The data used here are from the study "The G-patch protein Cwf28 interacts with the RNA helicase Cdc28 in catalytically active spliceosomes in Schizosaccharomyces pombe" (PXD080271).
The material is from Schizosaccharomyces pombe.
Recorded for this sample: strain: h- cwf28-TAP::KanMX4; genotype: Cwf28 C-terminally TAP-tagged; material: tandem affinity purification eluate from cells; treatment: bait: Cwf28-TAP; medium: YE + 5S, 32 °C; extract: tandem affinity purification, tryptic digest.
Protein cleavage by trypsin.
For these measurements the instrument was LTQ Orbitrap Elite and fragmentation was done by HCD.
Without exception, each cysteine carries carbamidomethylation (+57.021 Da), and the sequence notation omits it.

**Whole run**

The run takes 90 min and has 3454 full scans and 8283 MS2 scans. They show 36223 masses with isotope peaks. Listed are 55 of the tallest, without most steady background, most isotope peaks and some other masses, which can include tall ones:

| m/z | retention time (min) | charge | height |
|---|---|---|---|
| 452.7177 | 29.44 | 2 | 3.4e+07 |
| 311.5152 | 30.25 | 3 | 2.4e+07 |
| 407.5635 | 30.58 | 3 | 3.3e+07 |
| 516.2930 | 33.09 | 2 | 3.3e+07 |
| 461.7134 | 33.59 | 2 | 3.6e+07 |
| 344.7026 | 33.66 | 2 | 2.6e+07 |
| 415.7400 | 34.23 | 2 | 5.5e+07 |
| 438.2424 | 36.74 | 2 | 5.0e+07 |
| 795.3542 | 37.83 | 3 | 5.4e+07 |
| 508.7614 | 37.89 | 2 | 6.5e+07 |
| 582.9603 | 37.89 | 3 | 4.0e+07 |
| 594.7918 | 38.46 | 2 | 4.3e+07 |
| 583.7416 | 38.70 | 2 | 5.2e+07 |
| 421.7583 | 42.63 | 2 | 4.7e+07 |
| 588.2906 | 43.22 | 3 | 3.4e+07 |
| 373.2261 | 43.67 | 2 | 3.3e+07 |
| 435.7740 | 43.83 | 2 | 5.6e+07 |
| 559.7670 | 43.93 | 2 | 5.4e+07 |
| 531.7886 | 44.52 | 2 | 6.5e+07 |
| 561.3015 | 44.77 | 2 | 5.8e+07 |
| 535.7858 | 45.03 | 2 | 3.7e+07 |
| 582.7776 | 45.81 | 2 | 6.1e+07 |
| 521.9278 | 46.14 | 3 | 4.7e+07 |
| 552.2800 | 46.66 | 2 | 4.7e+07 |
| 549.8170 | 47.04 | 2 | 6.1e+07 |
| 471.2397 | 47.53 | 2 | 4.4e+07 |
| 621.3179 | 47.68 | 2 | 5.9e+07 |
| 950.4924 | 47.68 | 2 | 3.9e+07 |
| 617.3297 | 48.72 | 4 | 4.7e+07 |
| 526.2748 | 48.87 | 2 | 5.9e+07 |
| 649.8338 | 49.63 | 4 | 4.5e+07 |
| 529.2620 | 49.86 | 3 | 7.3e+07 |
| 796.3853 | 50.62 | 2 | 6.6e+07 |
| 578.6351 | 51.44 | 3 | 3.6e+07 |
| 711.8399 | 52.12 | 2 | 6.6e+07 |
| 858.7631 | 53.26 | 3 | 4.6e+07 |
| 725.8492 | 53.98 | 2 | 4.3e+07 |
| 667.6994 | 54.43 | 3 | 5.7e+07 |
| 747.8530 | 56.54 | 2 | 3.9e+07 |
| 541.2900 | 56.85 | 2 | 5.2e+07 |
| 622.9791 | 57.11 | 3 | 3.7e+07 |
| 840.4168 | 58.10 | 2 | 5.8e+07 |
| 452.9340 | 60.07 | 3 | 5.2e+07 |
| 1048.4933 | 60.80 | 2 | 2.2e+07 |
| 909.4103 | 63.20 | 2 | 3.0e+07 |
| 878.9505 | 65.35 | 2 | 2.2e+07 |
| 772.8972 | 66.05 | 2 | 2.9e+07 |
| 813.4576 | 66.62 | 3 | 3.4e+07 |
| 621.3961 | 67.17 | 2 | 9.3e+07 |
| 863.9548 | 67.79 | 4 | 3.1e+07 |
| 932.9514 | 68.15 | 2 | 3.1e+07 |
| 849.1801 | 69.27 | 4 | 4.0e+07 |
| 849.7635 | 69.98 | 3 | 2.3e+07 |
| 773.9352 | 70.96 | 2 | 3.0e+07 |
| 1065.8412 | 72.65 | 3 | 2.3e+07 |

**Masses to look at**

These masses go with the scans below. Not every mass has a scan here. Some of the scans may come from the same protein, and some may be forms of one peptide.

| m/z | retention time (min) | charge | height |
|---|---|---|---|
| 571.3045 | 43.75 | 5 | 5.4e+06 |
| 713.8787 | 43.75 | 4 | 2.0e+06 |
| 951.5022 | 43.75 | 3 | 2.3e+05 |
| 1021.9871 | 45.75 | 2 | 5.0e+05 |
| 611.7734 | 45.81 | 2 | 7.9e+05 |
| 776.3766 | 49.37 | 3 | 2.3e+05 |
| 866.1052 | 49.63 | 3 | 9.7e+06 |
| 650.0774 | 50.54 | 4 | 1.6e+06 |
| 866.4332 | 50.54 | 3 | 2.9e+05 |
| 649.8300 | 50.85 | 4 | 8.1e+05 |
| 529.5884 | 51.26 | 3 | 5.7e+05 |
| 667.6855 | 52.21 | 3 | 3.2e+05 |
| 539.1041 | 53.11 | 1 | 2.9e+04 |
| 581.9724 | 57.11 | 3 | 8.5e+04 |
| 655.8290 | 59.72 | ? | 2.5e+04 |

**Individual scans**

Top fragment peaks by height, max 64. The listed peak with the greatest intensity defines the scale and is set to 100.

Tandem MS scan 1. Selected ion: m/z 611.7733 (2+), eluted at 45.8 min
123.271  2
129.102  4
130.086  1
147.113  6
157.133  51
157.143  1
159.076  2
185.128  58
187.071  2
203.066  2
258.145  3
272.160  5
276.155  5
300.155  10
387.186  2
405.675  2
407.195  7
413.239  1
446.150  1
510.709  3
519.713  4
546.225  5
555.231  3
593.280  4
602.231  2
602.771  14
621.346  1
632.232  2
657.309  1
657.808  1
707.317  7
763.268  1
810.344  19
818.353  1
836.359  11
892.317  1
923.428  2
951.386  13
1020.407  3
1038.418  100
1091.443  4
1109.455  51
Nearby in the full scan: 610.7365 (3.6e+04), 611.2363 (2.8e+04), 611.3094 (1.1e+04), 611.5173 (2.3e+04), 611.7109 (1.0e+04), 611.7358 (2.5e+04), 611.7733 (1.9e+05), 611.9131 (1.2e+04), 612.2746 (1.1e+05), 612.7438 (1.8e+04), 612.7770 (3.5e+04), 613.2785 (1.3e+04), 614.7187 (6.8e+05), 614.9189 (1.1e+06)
Likeliest peptide: IASDENWMEK (prob. 99%)
From: Pre-mRNA-splicing factor cwf28 (cwf28, O43031)
Ion assignments:
y1-H2O+	129.102
y1-NH3+	130.086
y1+	147.113
a2+	157.133
internal AS	159.076
b2+	185.128
internal SD	203.066
y2-H2O+	258.145
b3+	272.160
y2+	276.155
b4+	387.186
y3+	407.195
internal SDEN	446.150
y8-H2O++	510.709
y8++	519.713
y9-H2O++	546.225
y9++	555.231
y4+	593.280
prec-H2O++	602.771
y5+	707.317
y6-H2O+	818.353
y6+	836.359
y7+	951.386
y8-H2O+	1020.407
y8+	1038.418
y9-H2O+	1091.443
y9+	1109.455

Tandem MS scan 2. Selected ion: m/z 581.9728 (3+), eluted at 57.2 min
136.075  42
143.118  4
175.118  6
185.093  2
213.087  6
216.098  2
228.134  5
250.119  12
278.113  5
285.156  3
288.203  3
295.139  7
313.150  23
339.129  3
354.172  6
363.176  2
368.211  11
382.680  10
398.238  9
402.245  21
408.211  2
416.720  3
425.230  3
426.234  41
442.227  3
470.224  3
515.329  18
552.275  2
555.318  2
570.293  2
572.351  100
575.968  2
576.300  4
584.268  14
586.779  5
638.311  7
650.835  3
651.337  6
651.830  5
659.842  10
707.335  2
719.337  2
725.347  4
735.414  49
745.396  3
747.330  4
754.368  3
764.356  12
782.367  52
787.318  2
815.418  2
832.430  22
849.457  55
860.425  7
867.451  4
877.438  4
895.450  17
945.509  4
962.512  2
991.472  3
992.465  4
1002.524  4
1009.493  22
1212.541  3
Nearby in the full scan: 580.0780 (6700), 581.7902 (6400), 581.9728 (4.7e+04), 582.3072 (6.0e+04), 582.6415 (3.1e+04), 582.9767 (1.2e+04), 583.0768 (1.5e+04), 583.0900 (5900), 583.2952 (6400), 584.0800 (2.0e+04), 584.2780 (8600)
Likeliest peptide: PSQLPDSGLNYGLNIR (prob. 99%)
From: Pre-mRNA-splicing factor cwf28 (cwf28, O43031)
Ion assignments:
immonium Y	136.075
y1+	175.118
b2+	185.093
internal PD	213.087
internal SQ	216.098
internal LN	228.134
internal NY-CO	250.119
internal NY	278.113
a3+	285.156
y2+	288.203
b3-H2O+	295.139
b3+	313.150
y6++	368.211
a4+	398.238
y3+	402.245
y7-NH3++	416.720
y7++	425.230
b4+	426.234
internal PDSGL	470.224
y4+	515.329
y5-NH3+	555.318
y5+	572.351
prec-H2O+++	575.968
prec-NH3+++	576.300
internal PDSGLN	584.268
b6+	638.311
y12-H2O++	650.835
y12++	659.842
b7-H2O+	707.335
b7+	725.347
y6+	735.414
a8+	754.368
b8-H2O+	764.356
b8+	782.367
y15-NH3++	815.418
y7-NH3+	832.430
y7+	849.457
a9+	867.451
b9-H2O+	877.438
b9+	895.450
y8-NH3+	945.509
b10-NH3+	992.465
b10+	1009.493
b12-NH3+	1212.541

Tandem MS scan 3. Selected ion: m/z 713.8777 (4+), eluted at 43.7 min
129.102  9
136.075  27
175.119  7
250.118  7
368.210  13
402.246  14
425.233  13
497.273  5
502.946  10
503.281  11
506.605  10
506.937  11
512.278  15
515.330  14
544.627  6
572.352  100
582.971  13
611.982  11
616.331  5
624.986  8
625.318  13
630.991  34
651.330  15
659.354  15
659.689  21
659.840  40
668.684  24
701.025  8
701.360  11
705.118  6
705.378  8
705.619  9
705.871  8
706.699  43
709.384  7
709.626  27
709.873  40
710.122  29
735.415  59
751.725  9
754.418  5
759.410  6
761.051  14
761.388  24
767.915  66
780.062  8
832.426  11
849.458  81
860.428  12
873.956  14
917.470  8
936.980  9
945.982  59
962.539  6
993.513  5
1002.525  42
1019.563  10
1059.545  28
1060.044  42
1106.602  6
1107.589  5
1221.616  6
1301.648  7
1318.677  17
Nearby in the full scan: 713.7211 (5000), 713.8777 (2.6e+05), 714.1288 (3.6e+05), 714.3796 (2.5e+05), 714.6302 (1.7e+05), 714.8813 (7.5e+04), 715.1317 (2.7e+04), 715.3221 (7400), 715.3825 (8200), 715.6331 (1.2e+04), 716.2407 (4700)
Against scan 2, the neutral mass is about 1108.59 Da heavier. Shared peaks include that scan's y3+, y4+, y5+, y6+, y6++, y7+, y7++ and y12++.
Likeliest peptide: KKETEVHEKPSQLPDSGLNYGLNIR (prob. 99%)
From: Pre-mRNA-splicing factor cwf28 (cwf28, O43031)
Ion assignments:
b2++	129.102
immonium Y	136.075
y1+	175.119
y6++	368.210
y3+	402.246
y7++	425.233
b13+++	512.278
y4+	515.330
b14+++	544.627
y5+	572.352
b15+++	582.971
b16+++	611.982
b5+	616.331
b17+++	630.991
y12-NH3++	651.330
y12++	659.840
b18+++	668.684
b19+++	706.699
prec-NH3++++	709.626
prec-NH3++++ isotope	709.873
prec-NH3++++ 2nd isotope	710.122
y6+	735.415
b20+++	761.051
b20+++ isotope	761.388
b13++	767.915
b21+++	780.062
y7-NH3+	832.426
y7+	849.458
b15++	873.956
b16++	917.470
b17-H2O++	936.980
b17++	945.982
y8+	962.539
b18-H2O++	993.513
b18++	1002.525
y9+	1019.563
b19++	1059.545
b19++ isotope	1060.044
y10+	1106.602
y11+	1221.616
y12-NH3+	1301.648
y12+	1318.677

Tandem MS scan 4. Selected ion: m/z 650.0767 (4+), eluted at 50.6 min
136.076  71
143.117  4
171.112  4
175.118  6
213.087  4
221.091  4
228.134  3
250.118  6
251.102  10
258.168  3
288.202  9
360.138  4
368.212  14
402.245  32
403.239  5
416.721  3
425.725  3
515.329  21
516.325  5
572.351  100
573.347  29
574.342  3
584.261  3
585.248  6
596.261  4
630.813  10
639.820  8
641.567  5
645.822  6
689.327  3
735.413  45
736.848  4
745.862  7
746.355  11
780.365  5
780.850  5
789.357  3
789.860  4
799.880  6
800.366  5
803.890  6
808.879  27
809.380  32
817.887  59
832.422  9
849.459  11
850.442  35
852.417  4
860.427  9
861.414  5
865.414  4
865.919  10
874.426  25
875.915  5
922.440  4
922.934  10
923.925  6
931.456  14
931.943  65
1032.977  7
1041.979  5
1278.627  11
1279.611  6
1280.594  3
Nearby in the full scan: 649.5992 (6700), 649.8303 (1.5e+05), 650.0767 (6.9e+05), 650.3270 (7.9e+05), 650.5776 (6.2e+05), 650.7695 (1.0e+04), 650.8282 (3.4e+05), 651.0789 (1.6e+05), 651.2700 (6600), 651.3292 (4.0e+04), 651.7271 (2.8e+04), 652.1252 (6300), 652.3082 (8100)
Compared with scan 3, this peptide measures about 255.20 Da lighter. Recurring here: that scan's y1+, y3+, y4+, y5+, y6+ and y6++. Moved by the same mass, divided by the ion's charge: that scan's b19++ to 931.943 (b17++ here).
Likeliest peptide: ETEVHEKPSQLPDSGLN[Deamidated]YGLNIR (prob. 99%)
From: Pre-mRNA-splicing factor cwf28 (cwf28, O43031)
Ion assignments:
immonium Y	136.076
internal GL-CO	143.117
internal GL	171.112
y1+	175.118
b2-H2O+	213.087
internal YG	221.091
internal LN	228.134
y4++	258.168
y2+	288.202
b3+	360.138
y6++	368.212
y3+	402.245
y7++	425.725
y4+	515.329
y5+	572.351
internal PDSGLN[Deamidated]	585.248
b5+	596.261
b11-H2O++	630.813
b11++	639.820
prec-NH3++++	645.822
y6+	735.413
b13-H2O++	736.848
b13++	745.862
b14-H2O++	780.365
b15-H2O++	808.879
b15-NH3++	809.380
b15++	817.887
y7+	850.442
b16-H2O++	865.414
b16-NH3++	865.919
b16++	874.426
b17-H2O++	922.934
b17++	931.943
b19-H2O++	1032.977
b19++	1041.979
b11+	1278.627

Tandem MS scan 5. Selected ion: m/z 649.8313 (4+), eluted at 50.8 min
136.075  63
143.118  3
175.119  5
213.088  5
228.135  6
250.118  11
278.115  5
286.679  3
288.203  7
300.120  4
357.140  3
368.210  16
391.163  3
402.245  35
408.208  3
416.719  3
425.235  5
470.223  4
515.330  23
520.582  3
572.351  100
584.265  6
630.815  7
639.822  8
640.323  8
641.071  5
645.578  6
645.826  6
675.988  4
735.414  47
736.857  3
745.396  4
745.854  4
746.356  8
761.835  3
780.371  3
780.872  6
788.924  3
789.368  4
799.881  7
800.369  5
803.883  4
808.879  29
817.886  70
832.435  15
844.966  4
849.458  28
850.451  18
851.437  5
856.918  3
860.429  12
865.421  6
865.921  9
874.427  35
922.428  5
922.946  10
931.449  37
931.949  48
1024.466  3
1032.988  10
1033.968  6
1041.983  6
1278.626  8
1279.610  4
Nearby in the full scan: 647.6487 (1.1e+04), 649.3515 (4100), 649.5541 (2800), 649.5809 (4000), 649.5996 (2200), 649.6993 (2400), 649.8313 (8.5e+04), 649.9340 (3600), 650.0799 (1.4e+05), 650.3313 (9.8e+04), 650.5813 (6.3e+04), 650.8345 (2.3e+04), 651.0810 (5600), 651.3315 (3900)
Relative to scan 4, the neutral mass is about 0.98 Da lighter. Recurring here: that scan's b16++, y1+, y2+, y3+, y4+, y5+, y6+ and y6++. Moved by the same mass, divided by the ion's charge: that scan's b17++ to 931.449, y7+ to 849.458, y7++ to 425.235.
Likeliest peptide: ETEVHEKPSQLPDSGLNYGLNIR (prob. 99%)
From: Pre-mRNA-splicing factor cwf28 (cwf28, O43031)
Ion assignments:
immonium Y	136.075
y1+	175.119
b2-H2O+	213.088
internal LN	228.135
internal NY-CO	250.118
internal NY	278.115
y5++	286.679
y2+	288.203
internal PDS	300.120
internal PDSG	357.140
y6++	368.210
y3+	402.245
y7-NH3++	416.719
y7++	425.235
internal PDSGL	470.223
y4+	515.330
y5+	572.351
internal PDSGLN	584.265
b11-H2O++	630.815
b11++	639.822
b11++ isotope	640.323
prec-NH3++++	645.578
prec-NH3++++ isotope	645.826
y6+	735.414
b13-H2O++	736.857
b13++	745.854
b13++ isotope	746.356
b14-H2O++	780.371
b14++	789.368
b15-H2O++	808.879
b15++	817.886
y7-NH3+	832.435
y7+	849.458
b16-H2O++	865.421
b16-NH3++	865.921
b16++	874.427
b17++	931.449
b17++ isotope	931.949
b19-NH3++	1032.988
b11+	1278.626

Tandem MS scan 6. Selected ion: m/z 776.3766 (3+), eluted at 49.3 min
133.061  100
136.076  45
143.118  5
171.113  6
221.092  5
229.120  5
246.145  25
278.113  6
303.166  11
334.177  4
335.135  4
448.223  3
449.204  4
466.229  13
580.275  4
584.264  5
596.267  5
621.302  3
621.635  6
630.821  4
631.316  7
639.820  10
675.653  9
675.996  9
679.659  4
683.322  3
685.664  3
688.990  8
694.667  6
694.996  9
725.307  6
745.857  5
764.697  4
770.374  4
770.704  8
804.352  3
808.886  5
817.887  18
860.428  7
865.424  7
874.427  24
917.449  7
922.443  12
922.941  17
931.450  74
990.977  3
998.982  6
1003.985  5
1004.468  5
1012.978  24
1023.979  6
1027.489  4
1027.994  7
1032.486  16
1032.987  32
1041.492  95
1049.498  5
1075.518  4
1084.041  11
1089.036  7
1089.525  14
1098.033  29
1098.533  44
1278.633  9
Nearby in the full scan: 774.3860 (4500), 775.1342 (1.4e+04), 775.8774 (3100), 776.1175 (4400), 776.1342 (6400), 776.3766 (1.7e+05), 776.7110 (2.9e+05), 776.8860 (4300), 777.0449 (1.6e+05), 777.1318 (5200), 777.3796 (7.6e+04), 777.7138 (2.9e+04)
Against scan 5, the neutral mass is about 269.19 Da lighter. Recurring here: that scan's b11+, b11++, b13++, b15++, b16++ and b17++. Moved by the same mass: that scan's y3+ to 133.061 (y1+ here), y4+ to 246.145 (y2+ here), y5+ to 303.166 (y3+ here), y6+ to 466.229 (y4+ here), y7+ to 580.275 (y5+ here).
Likeliest peptide: ETEVHEKPSQLPDSGLNYGLN (prob. 98%)
From: Pre-mRNA-splicing factor cwf28 (cwf28, O43031)
Ion assignments:
y1+	133.061
immonium Y	136.076
internal GL-CO	143.118
internal GL	171.113
internal YG	221.092
y2-NH3+	229.120
y2+	246.145
internal NY	278.113
y3+	303.166
internal YGL	334.177
internal NYG	335.135
y4-NH3+	449.204
y4+	466.229
y5+	580.275
internal PDSGLN	584.264
b5+	596.267
b11++	639.820
b6+	725.307
b13++	745.857
prec-H2O+++	770.374
prec-NH3+++	770.704
b15-H2O++	808.886
b15++	817.887
b16-H2O++	865.424
b16++	874.427
b17-H2O++	922.443
b17-NH3++	922.941
b17++	931.450
b18-H2O++	1003.985
b18-NH3++	1004.468
b18++	1012.978
b19-H2O++	1032.486
b19-NH3++	1032.987
b19++	1041.492
y10+	1049.498
b20-H2O++	1089.036
b20-NH3++	1089.525
b20++	1098.033
b20++ isotope	1098.533
b11+	1278.633

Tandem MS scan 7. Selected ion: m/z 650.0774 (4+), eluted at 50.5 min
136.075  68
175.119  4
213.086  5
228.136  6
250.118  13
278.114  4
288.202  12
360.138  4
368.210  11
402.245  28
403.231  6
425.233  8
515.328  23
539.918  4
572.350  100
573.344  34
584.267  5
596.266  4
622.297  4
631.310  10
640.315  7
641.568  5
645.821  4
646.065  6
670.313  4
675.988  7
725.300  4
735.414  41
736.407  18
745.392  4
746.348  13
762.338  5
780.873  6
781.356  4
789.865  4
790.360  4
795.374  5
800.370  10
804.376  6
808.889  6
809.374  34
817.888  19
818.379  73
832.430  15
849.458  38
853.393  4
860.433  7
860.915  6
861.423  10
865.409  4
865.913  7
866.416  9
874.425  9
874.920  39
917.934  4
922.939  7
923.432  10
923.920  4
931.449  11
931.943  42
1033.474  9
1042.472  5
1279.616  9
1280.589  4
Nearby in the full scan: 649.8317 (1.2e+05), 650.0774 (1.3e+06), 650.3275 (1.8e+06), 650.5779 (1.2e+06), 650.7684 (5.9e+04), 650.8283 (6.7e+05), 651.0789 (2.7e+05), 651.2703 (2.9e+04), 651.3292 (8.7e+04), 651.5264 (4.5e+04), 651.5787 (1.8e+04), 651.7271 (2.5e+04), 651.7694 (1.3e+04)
Same precursor as scan 4 and at about the same time. A modification may sit on another residue here, which would move the fragments between the two sites. Recurring here: scan 4's b17++, y1+, y2+, y3+, y4+, y5+, y6+ and y6++.
Likeliest peptide: ETEVHEKPSQ[Deamidated]LPDSGLNYGLNIR (prob. 95%)
From: Pre-mRNA-splicing factor cwf28 (cwf28, O43031)
Ion assignments:
immonium Y	136.075
y1+	175.119
b2-H2O+	213.086
internal LN	228.136
internal NY-CO	250.118
internal NY	278.114
y2+	288.202
b3+	360.138
y6++	368.210
y3+	402.245
y7++	425.233
y4+	515.328
y5+	572.350
internal PDSGLN	584.267
b5+	596.266
b11-H2O++	631.310
b11++	640.315
prec-NH3++++	645.821
b18+++	675.988
b6+	725.300
y6+	735.414
b13++	746.348
b14-NH3++	781.356
b14++	789.865
b14++ isotope	790.360
b15-H2O++	809.374
b15++	818.379
y7-NH3+	832.430
y7+	849.458
b7+	853.393
b16-H2O++	865.913
b16-NH3++	866.416
b16++	874.920
b17-H2O++	922.939
b17-NH3++	923.432
b17++	931.943
b19-NH3++	1033.474
b11+	1279.616

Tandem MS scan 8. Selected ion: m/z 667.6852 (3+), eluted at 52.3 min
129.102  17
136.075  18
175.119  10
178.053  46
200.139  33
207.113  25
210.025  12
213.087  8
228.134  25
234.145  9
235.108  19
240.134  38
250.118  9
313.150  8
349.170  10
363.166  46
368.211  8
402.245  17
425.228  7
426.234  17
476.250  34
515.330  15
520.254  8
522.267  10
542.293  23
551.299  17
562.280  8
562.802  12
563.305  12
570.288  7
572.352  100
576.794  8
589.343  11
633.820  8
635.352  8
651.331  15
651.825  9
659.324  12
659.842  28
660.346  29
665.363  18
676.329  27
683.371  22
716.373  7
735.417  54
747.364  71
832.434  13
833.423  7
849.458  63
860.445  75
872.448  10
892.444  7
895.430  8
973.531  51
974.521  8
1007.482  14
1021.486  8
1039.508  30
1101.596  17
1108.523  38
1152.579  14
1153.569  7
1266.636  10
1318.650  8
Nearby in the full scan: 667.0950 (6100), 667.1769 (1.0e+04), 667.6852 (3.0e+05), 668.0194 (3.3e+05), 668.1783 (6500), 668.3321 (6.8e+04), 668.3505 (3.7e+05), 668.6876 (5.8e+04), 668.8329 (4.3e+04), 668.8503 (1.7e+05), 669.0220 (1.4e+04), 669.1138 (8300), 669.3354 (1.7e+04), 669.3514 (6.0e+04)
Compared with scan 2, this peptide measures about 257.14 Da heavier. Shared peaks include that scan's y3+, y4+, y5+, y6+, y6++, y7+, y7++ and y12++. Shifted by that mass: scan 2's b3+ to 570.288 (b5+ here), b4+ to 683.371 (b6+ here), b8+ to 1039.508 (b10+ here), b9+ to 1152.579 (b11+ here), b10+ to 1266.636 (b12+ here).
Likeliest peptide: EKPSQLPDSGLNYGLNIR (prob. 99%)
From: Pre-mRNA-splicing factor cwf28 (cwf28, O43031)
Ion assignments:
immonium Y	136.075
y1+	175.119
internal LN-CO	200.139
internal PD	213.087
internal LN	228.134
b2-H2O+	240.134
internal PSQ	313.150
y6++	368.211
y3+	402.245
y7++	425.228
internal PSQL	426.234
y4+	515.330
b10++	520.254
a5+	542.293
b5+	570.288
y5+	572.352
b11++	576.794
b12++	633.820
y12-NH3++	651.331
y12++	659.842
y12++ isotope	660.346
b6-H2O+	665.363
b6+	683.371
y13++	716.373
y6+	735.417
y7-NH3+	832.434
y7+	849.458
y16++	872.448
b10-H2O+	1021.486
b10+	1039.508
b11+	1152.579
b12+	1266.636

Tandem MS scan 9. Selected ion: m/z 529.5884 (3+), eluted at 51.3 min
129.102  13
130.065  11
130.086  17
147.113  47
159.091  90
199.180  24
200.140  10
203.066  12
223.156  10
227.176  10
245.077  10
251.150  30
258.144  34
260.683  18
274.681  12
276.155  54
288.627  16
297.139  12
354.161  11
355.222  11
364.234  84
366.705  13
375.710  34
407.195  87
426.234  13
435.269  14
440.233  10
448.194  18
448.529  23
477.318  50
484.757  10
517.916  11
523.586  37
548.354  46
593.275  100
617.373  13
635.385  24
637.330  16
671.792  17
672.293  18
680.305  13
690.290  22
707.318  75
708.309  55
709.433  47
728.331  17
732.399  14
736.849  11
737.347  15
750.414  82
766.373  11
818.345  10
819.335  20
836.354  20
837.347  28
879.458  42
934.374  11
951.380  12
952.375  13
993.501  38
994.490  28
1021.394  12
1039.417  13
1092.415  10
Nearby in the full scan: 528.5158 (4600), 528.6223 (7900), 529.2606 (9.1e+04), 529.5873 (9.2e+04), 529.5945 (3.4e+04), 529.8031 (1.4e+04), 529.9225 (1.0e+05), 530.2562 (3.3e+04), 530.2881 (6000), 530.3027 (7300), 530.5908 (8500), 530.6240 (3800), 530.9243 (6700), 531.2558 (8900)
Compared with scan 1, this peptide measures about 364.21 Da heavier. Recurring here: that scan's y1+, y2+, y3+ and y4+. Shifted by that mass, divided by the ion's charge: that scan's y9++ to 737.347 (y12++ here).
Likeliest peptide: IIHIASDEN[Deamidated]WMEK (prob. 90%)
From: Pre-mRNA-splicing factor cwf28 (cwf28, O43031)
Ion assignments:
y1-H2O+	129.102
y1-NH3+	130.086
y1+	147.113
immonium W	159.091
a2+	199.180
internal SD	203.066
internal IH-CO	223.156
b2+	227.176
internal DE	245.077
internal IH	251.150
y2-H2O+	258.144
b5++	274.681
y2+	276.155
y4-NH3++	288.627
y4++	297.139
b3+	364.234
b7-H2O++	366.705
b7++	375.710
y3+	407.195
internal IHIA	435.269
b8++	440.233
b4+	477.318
prec-H2O+++	523.586
b5+	548.354
y4+	593.275
b6-H2O+	617.373
b6+	635.385
y11-H2O++	671.792
y11-H2O++ isotope	672.293
y5-H2O+	690.290
y5+	708.309
y12-H2O++	728.331
b7-H2O+	732.399
y12++	737.347
b7+	750.414
y6-H2O+	819.335
y6+	837.347
b8+	879.458
y7+	952.375
b9+	994.490
y8-H2O+	1021.394
y8+	1039.417
y9-H2O+	1092.415

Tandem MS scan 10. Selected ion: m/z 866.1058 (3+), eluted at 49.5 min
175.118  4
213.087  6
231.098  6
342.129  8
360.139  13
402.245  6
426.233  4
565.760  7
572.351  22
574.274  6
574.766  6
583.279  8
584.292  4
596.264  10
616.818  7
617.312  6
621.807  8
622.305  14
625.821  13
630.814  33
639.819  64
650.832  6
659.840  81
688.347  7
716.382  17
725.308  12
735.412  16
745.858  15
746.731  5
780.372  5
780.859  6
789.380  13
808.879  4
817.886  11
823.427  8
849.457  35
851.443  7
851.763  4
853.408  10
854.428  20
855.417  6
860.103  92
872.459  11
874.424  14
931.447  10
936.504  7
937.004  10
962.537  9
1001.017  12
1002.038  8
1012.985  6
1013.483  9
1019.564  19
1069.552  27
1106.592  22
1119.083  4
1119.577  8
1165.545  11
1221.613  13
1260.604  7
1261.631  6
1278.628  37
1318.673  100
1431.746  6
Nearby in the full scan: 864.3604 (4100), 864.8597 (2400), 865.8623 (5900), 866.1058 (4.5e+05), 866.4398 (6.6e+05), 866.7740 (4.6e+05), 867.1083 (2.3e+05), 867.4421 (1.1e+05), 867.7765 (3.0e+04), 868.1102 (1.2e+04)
The same neutral mass as scan 5, at another charge. Recurring here: that scan's b15++, b16++, b17++, y1+, y3+, y5+, y6+ and y7+.
Likeliest peptide: ETEVHEKPSQLPDSGLNYGLNIR (prob. 99%)
From: Pre-mRNA-splicing factor cwf28 (cwf28, O43031)
Ion assignments:
y1+	175.118
b2-H2O+	213.087
b2+	231.098
b3-H2O+	342.129
b3+	360.139
y3+	402.245
internal PSQL	426.233
y5+	572.351
b10-H2O++	574.274
b10-NH3++	574.766
b10++	583.279
b5+	596.264
b11-H2O++	630.814
b11++	639.819
y12-H2O++	650.832
y12++	659.840
b12++	688.347
y13++	716.382
b6+	725.308
y6+	735.412
b13++	745.858
b14-H2O++	780.372
b14-NH3++	780.859
b14++	789.380
b15-H2O++	808.879
b15++	817.886
y7+	849.457
b7+	853.408
prec-H2O+++	860.103
y16++	872.459
b16++	874.424
b17++	931.447
y17++	936.504
y17++ isotope	937.004
y8+	962.537
y18++	1001.017
b18++	1012.985
b18++ isotope	1013.483
y9+	1019.564
y19++	1069.552
y10+	1106.592
y20++	1119.083
y20++ isotope	1119.577
b10+	1165.545
y11+	1221.613
b11-H2O+	1260.604
b11+	1278.628
y12+	1318.673
y13+	1431.746

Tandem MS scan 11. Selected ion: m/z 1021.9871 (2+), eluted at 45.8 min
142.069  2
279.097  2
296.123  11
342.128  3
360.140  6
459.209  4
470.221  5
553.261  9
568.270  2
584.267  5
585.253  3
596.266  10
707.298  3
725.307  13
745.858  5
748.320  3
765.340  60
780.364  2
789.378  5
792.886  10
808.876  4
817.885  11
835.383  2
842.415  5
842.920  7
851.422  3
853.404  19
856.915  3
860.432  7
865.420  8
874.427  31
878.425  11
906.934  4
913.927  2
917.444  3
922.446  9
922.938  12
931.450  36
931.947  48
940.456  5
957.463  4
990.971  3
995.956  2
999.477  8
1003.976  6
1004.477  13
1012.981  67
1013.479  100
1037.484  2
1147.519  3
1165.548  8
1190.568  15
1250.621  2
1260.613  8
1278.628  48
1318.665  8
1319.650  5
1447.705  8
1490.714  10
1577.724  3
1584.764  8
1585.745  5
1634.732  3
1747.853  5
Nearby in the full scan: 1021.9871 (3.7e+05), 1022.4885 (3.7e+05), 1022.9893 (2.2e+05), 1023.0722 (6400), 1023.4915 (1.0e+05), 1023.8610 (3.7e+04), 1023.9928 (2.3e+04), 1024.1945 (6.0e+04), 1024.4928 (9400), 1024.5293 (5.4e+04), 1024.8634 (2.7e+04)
Against scan 6, the neutral mass is about 284.15 Da lighter. The peaks in common include scan 6's b5+, b6+, b11+, b13++, b15++, b16++ and b17++. Moved by the same mass: scan 6's y5+ to 296.123 (y2+ here), y10+ to 765.340 (y7+ here).
Likeliest peptide: ETEVHEKPSQLPDSGLNY (prob. 99%)
From: Pre-mRNA-splicing factor cwf28 (cwf28, O43031)
Ion assignments:
y2-NH3+	279.097
y2+	296.123
b3-H2O+	342.128
b3+	360.140
b4+	459.209
internal PDSGL	470.221
y5+	553.261
a5+	568.270
internal PDSGLN	584.267
b5+	596.266
b6-H2O+	707.298
b6+	725.307
b13++	745.858
y7-NH3+	748.320
y7+	765.340
b14-H2O++	780.364
b14++	789.378
y14++	792.886
b15-H2O++	808.876
b15++	817.885
b7-H2O+	835.383
y15++	842.415
y15++ isotope	842.920
b7+	853.404
b16-H2O++	865.420
b16++	874.427
y8+	878.425
y16++	906.934
b17-H2O++	922.446
b17-NH3++	922.938
b17++	931.450
b17++ isotope	931.947
y17++	957.463
prec-H2O++	1012.981
prec-NH3++	1013.479
b9+	1037.484
b10+	1165.548
y11+	1190.568
b11-H2O+	1260.613
b11+	1278.628
y12+	1318.665
y13+	1447.705
b13+	1490.714
b14+	1577.724
y14+	1584.764
b16+	1747.853

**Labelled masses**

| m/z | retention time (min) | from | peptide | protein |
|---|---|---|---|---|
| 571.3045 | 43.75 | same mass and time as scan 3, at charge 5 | KKETEVHEKPSQLPDSGLNYGLNIR | cwf28 |
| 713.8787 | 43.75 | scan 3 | KKETEVHEKPSQLPDSGLNYGLNIR | cwf28 |
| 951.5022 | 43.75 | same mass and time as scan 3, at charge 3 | KKETEVHEKPSQLPDSGLNYGLNIR | cwf28 |
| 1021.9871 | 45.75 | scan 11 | ETEVHEKPSQLPDSGLNY | cwf28 |
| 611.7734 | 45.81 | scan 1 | IASDENWMEK | cwf28 |
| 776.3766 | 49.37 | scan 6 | ETEVHEKPSQLPDSGLNYGLN | cwf28 |
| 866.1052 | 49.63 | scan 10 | ETEVHEKPSQLPDSGLNYGLNIR | cwf28 |
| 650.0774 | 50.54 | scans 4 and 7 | ETEVHEKPSQLPDSGLN[Deamidated]YGLNIR | cwf28 |
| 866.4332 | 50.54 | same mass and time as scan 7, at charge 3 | ETEVHEKPSQ[Deamidated]LPDSGLNYGLNIR | cwf28 |
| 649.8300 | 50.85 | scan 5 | ETEVHEKPSQLPDSGLNYGLNIR | cwf28 |
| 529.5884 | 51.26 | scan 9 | IIHIASDEN[Deamidated]WMEK | cwf28 |
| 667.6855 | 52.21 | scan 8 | EKPSQLPDSGLNYGLNIR | cwf28 |
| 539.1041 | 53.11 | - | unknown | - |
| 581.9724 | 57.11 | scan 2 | PSQLPDSGLNYGLNIR | cwf28 |
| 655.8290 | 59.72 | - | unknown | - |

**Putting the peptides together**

- Scans 1, 2, 3, 4, 5, 6, 7, 8, 9, 10 and 11: 8 peptides of Pre-mRNA-splicing factor cwf28 (cwf28, O43031). These scans cover residues 55-67 and 74-98 of its 381 residues.